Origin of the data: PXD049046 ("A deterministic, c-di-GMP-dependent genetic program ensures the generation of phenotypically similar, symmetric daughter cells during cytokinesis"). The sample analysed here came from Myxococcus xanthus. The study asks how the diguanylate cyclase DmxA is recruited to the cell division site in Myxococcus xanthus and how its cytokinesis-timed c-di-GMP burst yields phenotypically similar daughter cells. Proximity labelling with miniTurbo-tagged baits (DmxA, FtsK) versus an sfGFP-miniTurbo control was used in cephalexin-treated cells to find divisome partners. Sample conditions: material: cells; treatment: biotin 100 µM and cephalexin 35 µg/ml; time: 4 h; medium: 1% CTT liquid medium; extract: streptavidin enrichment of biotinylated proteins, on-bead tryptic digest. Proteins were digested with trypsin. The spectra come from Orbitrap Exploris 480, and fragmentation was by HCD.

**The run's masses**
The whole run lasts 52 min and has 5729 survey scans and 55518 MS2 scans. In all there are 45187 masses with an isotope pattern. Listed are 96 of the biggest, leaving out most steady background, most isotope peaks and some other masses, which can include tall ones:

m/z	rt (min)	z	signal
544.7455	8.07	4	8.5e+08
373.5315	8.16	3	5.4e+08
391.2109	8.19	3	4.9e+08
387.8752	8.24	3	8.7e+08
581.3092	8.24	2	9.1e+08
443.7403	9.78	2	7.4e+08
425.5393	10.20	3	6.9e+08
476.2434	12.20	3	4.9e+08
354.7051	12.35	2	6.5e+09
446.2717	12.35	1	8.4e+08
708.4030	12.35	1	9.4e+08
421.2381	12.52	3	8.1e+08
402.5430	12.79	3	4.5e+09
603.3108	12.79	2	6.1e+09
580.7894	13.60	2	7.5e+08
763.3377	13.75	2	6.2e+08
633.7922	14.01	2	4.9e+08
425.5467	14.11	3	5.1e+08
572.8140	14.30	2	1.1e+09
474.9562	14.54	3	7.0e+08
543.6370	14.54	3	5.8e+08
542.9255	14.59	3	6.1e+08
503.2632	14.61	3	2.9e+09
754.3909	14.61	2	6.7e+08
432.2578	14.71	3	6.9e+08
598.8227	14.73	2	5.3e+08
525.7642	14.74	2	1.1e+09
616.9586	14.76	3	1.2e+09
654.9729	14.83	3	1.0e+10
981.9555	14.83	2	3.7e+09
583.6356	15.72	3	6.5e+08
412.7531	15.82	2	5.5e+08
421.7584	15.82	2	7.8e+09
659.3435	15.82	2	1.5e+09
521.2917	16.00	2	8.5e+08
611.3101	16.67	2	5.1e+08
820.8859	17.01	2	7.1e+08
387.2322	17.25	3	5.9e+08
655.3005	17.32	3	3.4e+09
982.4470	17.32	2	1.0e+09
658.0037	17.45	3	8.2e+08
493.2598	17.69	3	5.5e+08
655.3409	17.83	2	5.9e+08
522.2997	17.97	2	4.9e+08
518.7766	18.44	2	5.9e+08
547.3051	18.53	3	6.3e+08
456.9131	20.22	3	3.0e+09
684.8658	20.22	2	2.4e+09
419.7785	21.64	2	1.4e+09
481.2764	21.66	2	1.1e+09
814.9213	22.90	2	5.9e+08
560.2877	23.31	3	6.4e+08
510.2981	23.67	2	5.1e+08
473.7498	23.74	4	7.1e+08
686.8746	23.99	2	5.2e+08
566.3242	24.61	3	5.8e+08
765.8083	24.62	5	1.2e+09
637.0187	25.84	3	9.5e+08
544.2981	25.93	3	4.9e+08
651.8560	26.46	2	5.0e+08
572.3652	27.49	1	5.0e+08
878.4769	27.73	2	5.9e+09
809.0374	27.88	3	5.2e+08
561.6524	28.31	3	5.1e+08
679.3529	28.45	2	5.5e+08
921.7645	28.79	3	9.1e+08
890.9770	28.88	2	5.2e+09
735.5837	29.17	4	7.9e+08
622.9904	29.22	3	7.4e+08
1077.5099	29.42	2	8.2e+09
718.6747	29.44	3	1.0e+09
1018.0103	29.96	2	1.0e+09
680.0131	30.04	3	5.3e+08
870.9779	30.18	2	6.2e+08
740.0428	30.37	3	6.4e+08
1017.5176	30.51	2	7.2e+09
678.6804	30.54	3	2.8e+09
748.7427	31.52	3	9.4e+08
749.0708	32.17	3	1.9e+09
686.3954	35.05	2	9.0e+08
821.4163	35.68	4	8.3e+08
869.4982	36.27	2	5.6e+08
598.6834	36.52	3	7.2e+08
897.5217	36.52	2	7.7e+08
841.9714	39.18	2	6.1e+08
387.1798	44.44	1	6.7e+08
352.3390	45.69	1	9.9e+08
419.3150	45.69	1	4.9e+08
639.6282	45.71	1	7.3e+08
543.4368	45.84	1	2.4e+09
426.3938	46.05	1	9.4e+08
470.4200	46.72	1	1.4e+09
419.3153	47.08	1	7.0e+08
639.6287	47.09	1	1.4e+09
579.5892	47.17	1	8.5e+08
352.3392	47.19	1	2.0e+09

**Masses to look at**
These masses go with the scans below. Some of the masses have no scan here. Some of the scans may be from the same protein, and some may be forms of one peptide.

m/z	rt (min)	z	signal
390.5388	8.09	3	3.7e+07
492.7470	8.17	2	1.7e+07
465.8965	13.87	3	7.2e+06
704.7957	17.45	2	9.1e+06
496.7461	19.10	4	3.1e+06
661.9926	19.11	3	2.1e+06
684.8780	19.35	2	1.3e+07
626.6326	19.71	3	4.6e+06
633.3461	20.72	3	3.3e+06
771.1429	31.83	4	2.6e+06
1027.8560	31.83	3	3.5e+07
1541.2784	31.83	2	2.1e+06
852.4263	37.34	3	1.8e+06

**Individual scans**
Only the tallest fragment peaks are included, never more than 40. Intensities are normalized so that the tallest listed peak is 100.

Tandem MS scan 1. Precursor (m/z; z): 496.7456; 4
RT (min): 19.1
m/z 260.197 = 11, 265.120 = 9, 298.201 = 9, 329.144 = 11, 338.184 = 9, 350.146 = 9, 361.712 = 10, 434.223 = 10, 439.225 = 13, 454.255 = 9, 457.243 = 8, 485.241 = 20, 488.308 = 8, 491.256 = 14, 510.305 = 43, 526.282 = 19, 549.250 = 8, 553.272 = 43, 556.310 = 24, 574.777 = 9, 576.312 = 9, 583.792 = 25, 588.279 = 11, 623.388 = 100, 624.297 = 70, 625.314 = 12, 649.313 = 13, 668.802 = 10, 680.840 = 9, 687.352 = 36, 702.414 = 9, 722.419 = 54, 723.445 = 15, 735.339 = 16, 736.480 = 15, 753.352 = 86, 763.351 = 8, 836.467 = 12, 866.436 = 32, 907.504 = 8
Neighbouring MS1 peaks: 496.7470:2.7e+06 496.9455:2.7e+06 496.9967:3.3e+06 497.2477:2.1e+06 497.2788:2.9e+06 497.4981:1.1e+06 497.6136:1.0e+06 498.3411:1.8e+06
Fragment annotation:
260.197,y2 +LK
488.308,y4 +DI
722.419,y6 +PH
361.712,y6(2+)
836.467,y7 +N
907.504,y8 +A
454.255,y8(2+)
526.282,y10(2+) +GS
583.792,y11(2+) +D
649.313,y12(2+) +M
556.310,b6
687.352,b7 +M
329.144,int(AGEA)
350.146,int(PHD)
576.312,int(PHDIL)
Suggested sequence: VKAGEAMMDGSANPHDILK
ID confidence: 99%
Further peaks fit a co-eluting peptide: AGKGPVLLEANTYR (3+), giving y2 338.184, b6 510.305, y4 553.272, b7 623.388, y6 753.352, y7 866.436

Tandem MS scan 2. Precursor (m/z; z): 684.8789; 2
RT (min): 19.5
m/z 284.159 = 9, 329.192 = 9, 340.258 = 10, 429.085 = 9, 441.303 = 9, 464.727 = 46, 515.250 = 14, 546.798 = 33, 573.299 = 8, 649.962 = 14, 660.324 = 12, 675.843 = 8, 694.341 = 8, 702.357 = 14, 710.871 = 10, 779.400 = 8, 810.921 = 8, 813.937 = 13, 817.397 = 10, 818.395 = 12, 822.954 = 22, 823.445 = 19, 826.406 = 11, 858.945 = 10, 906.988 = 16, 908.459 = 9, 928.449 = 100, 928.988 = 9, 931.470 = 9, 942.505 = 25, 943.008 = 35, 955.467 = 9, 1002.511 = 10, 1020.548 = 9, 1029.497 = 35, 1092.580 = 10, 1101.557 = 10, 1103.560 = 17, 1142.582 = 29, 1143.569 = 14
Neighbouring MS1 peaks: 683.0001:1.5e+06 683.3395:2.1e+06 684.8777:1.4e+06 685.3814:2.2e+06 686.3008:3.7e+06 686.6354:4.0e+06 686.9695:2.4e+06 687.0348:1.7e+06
Fragment annotation:
702.357,y6
928.449,y8 +PE
464.727,y8(2+)
1029.497,y9 +T
515.250,y9(2+)
1142.582,y10 +I
340.258,b3 +LII
441.303,b4 +T
Suggested sequence: LIITPEVNGEQR
ID confidence: 90%

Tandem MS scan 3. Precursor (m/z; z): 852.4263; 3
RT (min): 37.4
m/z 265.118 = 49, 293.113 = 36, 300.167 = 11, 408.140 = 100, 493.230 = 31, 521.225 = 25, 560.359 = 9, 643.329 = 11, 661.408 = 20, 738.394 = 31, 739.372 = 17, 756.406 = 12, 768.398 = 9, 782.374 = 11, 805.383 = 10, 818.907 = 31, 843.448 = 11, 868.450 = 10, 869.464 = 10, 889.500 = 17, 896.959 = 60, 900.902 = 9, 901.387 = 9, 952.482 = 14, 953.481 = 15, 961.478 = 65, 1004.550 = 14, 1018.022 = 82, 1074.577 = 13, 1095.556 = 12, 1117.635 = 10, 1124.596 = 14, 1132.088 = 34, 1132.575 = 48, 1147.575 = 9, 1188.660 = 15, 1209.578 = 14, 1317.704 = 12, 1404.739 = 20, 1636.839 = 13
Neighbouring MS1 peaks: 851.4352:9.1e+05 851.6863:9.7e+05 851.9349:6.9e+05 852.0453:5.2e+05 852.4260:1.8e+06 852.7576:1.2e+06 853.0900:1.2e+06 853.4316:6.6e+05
Fragment annotation:
560.359,y5
661.408,y6 +T
889.500,y8 +EV
1004.550,y9 +D
1117.635,y10 +L
1188.660,y11 +A
1317.704,y12 +E
1404.739,y13 +S
768.398,y14(2+) +M
1636.839,y15 +T
818.907,y15(2+)
868.450,y16(2+) +V
896.959,y17(2+) +G
961.478,y18(2+) +E
1018.022,y19(2+) +I
1074.577,y20(2+) +I
1132.088,y21(2+) +D
293.113,b2 +YE
408.140,b3 +D
521.225,b4 +I
952.482,y18-H2O(2+)
265.118,a2
493.230,a4
Suggested sequence: YEDIIEGVTMSEALDEVTGLSRK
ID confidence: 99%

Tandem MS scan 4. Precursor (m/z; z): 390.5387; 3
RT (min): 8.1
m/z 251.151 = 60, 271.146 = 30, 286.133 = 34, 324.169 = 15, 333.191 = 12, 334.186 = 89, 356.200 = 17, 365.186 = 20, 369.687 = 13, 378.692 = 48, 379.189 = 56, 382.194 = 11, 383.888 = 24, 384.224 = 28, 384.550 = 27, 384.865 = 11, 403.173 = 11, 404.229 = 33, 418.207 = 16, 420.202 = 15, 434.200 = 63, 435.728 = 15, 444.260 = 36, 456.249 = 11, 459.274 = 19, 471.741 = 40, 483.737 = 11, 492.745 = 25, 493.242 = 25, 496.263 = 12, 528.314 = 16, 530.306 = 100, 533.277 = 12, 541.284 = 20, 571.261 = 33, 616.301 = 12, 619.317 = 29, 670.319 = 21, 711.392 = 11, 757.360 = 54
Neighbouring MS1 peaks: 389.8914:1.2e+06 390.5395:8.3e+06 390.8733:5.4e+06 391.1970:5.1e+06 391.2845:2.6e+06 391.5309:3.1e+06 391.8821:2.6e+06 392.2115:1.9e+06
Fragment annotation:
434.200,y4
571.261,y5 +H
286.133,y5(2+)
670.319,y6 +V
757.360,y7 +S
379.189,y7(2+)
435.728,y8(2+) +I
492.745,y9(2+) +N
483.737,y9-H2O(2+)
384.865,parent-NH3(3+)
324.169,int(SVH)
493.242,y9(2+) iso1
Suggested sequence: GKNISVHSGDR
ID confidence: 99%

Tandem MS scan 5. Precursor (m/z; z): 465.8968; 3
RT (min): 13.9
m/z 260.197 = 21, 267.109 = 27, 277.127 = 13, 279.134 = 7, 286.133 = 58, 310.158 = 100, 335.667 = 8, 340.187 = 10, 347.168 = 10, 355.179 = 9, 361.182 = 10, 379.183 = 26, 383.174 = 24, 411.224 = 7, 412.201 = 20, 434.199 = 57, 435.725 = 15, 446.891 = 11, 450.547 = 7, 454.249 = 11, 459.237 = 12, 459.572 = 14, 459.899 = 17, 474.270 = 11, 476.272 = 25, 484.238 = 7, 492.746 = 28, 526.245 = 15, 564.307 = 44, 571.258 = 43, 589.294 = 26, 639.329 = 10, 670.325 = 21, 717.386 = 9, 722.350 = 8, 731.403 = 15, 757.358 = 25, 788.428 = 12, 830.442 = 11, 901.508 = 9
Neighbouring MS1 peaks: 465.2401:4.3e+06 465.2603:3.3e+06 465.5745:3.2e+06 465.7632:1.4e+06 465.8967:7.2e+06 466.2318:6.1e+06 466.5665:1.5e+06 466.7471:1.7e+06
Against scan 4, this peptide measures about 226.07 Da heavier. The peaks in common include that scan's y4, y5, y5(2+), y6, y7, y7(2+), y8(2+) and y9(2+).
Fragment annotation:
347.168,y3 +GDR
434.199,y4 +S
571.258,y5 +H
286.133,y5(2+)
670.325,y6 +V
335.667,y6(2+)
757.358,y7 +S
379.183,y7(2+)
435.725,y8(2+) +I
492.746,y9(2+) +N
446.891,y10(3+) +K[Biotin]
412.201,b2 +GK[Biotin]
526.245,b3 +N
639.329,b4 +I
277.127,y5-H2O(2+)
484.238,y9-NH3(2+)
459.899,parent-H2O(3+)
Suggested sequence: GK[Biotin]NISVHSGDR
ID confidence: 90%

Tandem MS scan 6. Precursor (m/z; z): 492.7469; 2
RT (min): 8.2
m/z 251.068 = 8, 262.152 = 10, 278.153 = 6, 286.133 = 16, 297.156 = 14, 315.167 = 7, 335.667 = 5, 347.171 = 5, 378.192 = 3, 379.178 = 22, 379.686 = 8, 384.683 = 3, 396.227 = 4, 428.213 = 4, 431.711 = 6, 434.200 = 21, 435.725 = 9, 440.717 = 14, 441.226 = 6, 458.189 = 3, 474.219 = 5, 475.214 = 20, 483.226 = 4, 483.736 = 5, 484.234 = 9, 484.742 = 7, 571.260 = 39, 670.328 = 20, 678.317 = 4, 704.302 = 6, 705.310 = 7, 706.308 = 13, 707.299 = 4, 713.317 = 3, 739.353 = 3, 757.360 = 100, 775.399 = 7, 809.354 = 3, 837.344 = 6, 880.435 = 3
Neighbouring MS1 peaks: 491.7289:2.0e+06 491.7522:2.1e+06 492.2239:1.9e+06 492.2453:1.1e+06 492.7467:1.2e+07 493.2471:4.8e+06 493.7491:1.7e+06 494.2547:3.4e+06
Compared with scan 4, the neutral mass is about 185.12 Da lighter. Recurring here: scan 4's y4, y5, y5(2+), y6, y7 and y8(2+).
Fragment annotation:
347.171,y3 +GDR
434.200,y4 +S
571.260,y5 +H
286.133,y5(2+)
670.328,y6 +V
335.667,y6(2+)
757.360,y7 +S
435.725,y8(2+) +I
315.167,b3 +NIS
739.353,y7-H2O
297.156,b3-H2O
396.227,b4-H2O
678.317,b7-NH3
484.234,parent-NH3(2+)
Suggested sequence: NISVHSGDR
ID confidence: 99%

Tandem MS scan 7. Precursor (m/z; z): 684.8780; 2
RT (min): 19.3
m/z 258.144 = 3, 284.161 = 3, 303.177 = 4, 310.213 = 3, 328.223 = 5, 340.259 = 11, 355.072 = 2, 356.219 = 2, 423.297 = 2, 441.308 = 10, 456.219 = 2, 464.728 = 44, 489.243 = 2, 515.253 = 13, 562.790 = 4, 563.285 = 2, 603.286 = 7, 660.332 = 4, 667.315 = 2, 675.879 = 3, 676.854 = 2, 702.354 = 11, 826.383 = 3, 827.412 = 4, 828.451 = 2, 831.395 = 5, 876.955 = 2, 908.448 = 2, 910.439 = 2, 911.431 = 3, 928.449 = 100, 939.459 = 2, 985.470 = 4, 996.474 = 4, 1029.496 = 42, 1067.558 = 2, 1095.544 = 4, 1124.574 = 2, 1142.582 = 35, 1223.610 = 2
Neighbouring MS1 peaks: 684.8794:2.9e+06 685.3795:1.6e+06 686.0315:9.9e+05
Same precursor as scan 2 and at about the same time. Recurring here: that scan's b3, b4, y6, y8, y8(2+), y9, y9(2+) and y10.
Fragment annotation:
303.177,y2 +QR
489.243,y4 +GE
603.286,y5 +N
702.354,y6 +V
831.395,y7 +E
928.449,y8 +P
464.728,y8(2+)
1029.496,y9 +T
515.253,y9(2+)
1142.582,y10 +I
340.259,b3 +LII
441.308,b4 +T
910.439,y8-H2O
911.431,y8-NH3
456.219,y8-NH3(2+)
1124.574,y10-H2O
562.790,y10-H2O(2+)
563.285,y10-NH3(2+)
423.297,b4-H2O
675.879,parent-H2O(2+)
310.213,int(IIT-H2O)
328.223,int(IIT)
Suggested sequence: LIITPEVNGEQR
ID confidence: 99%

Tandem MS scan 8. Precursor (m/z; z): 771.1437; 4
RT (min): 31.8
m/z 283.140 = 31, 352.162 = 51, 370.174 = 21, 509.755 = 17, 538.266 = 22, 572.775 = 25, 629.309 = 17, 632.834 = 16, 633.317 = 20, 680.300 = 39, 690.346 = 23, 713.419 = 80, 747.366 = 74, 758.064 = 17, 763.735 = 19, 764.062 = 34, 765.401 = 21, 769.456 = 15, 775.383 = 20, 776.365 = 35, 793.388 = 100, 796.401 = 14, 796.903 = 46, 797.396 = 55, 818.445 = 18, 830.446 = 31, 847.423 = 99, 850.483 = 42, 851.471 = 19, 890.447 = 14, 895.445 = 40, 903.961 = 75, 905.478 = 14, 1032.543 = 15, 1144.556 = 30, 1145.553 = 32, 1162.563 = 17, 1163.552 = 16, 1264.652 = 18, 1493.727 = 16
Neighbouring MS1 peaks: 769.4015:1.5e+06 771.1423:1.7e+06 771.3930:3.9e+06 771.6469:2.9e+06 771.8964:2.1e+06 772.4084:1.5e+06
Fragment annotation:
713.419,y7
850.483,y8 +H
1264.652,y12
632.834,y12(2+)
690.346,y13(2+) +D
1493.727,y14 +N
747.366,y14(2+)
796.903,y15(2+) +V
847.423,y16(2+) +T
903.961,y17(2+) +I
1032.543,y20(2+) +GSI
763.735,y22(3+) +PQ
283.140,b3 +NPA
370.174,b4 +S
680.300,b6 +YF
793.388,b7 +L
890.447,b8 +P
1162.563,b11 +QGS
895.445,y17-NH3(2+)
352.162,b4-H2O
775.383,b7-H2O
776.365,b7-NH3
1144.556,b11-H2O
1145.553,b11-H2O iso1
Suggested sequence: NPASYFLPQGSIITVNDGDEIHPGEVIAK
ID confidence: 98%

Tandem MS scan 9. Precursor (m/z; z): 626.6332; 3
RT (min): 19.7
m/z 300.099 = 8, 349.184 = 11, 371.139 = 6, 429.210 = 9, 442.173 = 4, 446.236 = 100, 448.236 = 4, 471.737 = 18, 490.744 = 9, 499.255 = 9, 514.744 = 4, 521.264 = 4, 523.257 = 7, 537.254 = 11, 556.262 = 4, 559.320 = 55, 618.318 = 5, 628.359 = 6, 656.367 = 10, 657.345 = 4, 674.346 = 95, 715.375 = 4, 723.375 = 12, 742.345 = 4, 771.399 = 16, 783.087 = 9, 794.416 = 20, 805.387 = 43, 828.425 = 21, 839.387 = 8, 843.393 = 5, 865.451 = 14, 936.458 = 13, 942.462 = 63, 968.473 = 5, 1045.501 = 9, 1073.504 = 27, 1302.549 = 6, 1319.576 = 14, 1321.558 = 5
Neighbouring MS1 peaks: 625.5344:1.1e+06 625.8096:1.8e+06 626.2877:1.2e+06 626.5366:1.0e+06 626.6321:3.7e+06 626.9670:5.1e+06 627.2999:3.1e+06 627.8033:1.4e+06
Fragment annotation:
349.184,y3 +SSR
446.236,y4 +P
559.320,y5 +L
674.346,y6 +D
805.387,y7 +M
839.387,y15(2+)
656.367,b6
771.399,b7 +N[Deamidated]
828.425,b8 +G
942.462,b9 +N
471.737,b9(2+)
1073.504,b10 +M
537.254,b10(2+)
1319.576,b12 +MD
429.210,y4-NH3
1302.549,b12-NH3
Suggested sequence: VTIRDAN[Deamidated]GNMMDLPSSR
ID confidence: 95%

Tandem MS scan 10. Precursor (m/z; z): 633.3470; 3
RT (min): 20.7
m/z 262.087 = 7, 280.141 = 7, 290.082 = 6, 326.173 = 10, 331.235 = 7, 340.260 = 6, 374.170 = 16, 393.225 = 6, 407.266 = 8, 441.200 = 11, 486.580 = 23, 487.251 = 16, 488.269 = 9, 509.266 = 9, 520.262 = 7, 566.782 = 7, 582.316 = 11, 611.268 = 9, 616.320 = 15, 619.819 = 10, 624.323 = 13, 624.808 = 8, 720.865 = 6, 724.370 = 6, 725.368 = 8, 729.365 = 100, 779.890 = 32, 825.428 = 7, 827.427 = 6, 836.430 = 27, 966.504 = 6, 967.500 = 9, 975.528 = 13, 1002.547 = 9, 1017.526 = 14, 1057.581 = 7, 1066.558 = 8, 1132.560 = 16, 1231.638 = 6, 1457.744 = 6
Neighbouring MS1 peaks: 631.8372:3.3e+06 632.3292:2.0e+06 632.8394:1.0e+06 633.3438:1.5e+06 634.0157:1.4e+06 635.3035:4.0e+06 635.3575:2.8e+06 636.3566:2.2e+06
Against scan 2, this peptide measures about 529.28 Da heavier. The peaks in common include scan 2's b3. Moved by the same mass, divided by the ion's charge: scan 2's y6 to 1231.638 (y11 here), y8 to 1457.744 (y13 here), y8(2+) to 729.365 (y13(2+) here), y9(2+) to 779.890 (y14(2+) here).
Fragment annotation:
331.235,y3 +LAK
1017.526,y9
509.266,y9(2+)
1132.560,y10 +N[Deamidated]
566.782,y10(2+)
1231.638,y11 +V
616.320,y11(2+)
1457.744,y13 +PE
729.365,y13(2+)
779.890,y14(2+) +T
520.262,y14(3+)
836.430,y15(2+) +I
340.260,b3 +LII
720.865,y13-NH3(2+)
827.427,y15-H2O(2+)
326.173,int(PEV)
441.200,int(PEVN[Deamidated])
Suggested sequence: LIITPEVN[Deamidated]GEQRTDLAK
ID confidence: 90%

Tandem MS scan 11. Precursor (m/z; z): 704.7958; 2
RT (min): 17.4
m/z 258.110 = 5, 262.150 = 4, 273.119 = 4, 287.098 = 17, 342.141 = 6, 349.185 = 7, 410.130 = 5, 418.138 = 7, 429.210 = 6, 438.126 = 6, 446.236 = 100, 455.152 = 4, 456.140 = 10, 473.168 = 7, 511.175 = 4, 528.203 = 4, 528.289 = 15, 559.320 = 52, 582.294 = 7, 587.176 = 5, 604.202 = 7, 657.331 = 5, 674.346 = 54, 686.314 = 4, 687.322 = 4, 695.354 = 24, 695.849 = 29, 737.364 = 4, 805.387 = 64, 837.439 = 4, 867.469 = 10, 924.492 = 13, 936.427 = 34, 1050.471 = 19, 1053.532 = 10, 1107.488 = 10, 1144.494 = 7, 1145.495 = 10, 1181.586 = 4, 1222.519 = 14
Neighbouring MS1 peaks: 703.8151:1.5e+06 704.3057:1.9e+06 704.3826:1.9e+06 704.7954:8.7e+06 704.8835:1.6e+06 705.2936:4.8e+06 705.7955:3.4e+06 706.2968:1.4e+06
Against scan 9, this peptide measures about 469.30 Da lighter. Shared peaks include that scan's y3, y4, y5, y6 and y7. Shifted by that mass: scan 9's b9 to 473.168 (b5 here), b10 to 604.202 (b6 here).
Fragment annotation:
262.150,y2 +SR
349.185,y3 +S
446.236,y4 +P
559.320,y5 +L
674.346,y6 +D
805.387,y7 +M
936.427,y8 +M
1050.471,y9 +N
1107.488,y10 +G
1222.519,y11 +N[Deamidated]
473.168,b5
604.202,b6 +M
429.210,y4-NH3
455.152,b5-H2O
456.140,b5-NH3
587.176,b6-NH3
287.098,int(N[Deamidated]GN)
418.138,int(N[Deamidated]GNM)
Suggested sequence: DAN[Deamidated]GNMMDLPSSR
ID confidence: 99%

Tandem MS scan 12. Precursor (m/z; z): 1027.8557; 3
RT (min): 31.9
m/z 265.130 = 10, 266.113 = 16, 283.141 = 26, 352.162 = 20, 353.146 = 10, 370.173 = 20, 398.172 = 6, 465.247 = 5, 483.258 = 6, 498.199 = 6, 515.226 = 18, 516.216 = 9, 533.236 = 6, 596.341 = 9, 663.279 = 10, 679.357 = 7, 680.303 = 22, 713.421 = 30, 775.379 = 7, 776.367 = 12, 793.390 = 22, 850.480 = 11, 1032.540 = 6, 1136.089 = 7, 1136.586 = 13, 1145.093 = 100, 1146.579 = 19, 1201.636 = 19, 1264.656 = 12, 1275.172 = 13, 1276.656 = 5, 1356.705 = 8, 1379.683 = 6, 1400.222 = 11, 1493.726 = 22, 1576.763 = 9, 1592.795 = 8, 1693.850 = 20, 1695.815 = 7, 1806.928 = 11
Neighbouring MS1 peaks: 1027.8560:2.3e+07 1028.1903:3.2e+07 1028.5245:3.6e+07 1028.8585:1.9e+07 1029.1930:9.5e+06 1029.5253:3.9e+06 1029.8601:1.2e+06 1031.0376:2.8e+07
The same neutral mass as scan 8, at another charge and at about the same time. Recurring here: that scan's b4, b6, b7, y7, y8, y12, y14 and y20(2+).
Fragment annotation:
713.421,y7
850.480,y8 +H
1264.656,y12
1379.683,y13 +D
1493.726,y14 +N
1592.795,y15 +V
1693.850,y16 +T
1806.928,y17 +I
1032.540,y20(2+) +GSI
1145.093,y22(2+) +PQ
1201.636,y23(2+) +L
1275.172,y24(2+) +F
1356.705,y25(2+) +Y
1400.222,y26(2+) +S
283.141,b3 +NPA
370.173,b4 +S
533.236,b5 +Y
680.303,b6 +F
793.390,b7 +L
1136.089,y22-H2O(2+)
1136.586,y22-NH3(2+)
265.130,b3-H2O
266.113,b3-NH3
352.162,b4-H2O
353.146,b4-NH3
515.226,b5-H2O
663.279,b6-NH3
775.379,b7-H2O
776.367,b7-NH3
398.172,int(SYF)
483.258,int(PQGSI)
596.341,int(PQGSII)
Suggested sequence: NPASYFLPQGSIITVNDGDEIHPGEVIAK
ID confidence: 99%

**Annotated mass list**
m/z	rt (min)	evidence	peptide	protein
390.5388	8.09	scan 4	GKNISVHSGDR	rpoC
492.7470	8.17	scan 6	NISVHSGDR	rpoC
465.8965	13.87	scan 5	GK[Biotin]NISVHSGDR	rpoC
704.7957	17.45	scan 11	DAN[Deamidated]GNMMDLPSSR	rpoC
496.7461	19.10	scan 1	VKAGEAMMDGSANPHDILK	rpoC
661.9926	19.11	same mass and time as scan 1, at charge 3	VKAGEAMMDGSANPHDILK	rpoC
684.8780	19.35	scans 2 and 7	LIITPEVNGEQR	rpoC
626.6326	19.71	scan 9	VTIRDAN[Deamidated]GNMMDLPSSR	rpoC
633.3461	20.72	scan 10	LIITPEVN[Deamidated]GEQRTDLAK	rpoC
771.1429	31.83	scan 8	NPASYFLPQGSIITVNDGDEIHPGEVIAK	rpoC
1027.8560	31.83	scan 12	NPASYFLPQGSIITVNDGDEIHPGEVIAK	rpoC
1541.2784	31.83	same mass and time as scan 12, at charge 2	NPASYFLPQGSIITVNDGDEIHPGEVIAK	rpoC
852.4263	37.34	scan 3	YEDIIEGVTMSEALDEVTGLSRK	rpoC

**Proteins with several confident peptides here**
- Scans 1, 2, 3, 4, 5, 6, 7, 8, 9, 10, 11 and 12: 9 peptides of DNA-directed RNA polymerase subunit beta' (rpoC, Q1D7U2). These scans cover residues 1028-1050, 1064-1109, 1161-1177 and 1184-1213 of its 1403 residues.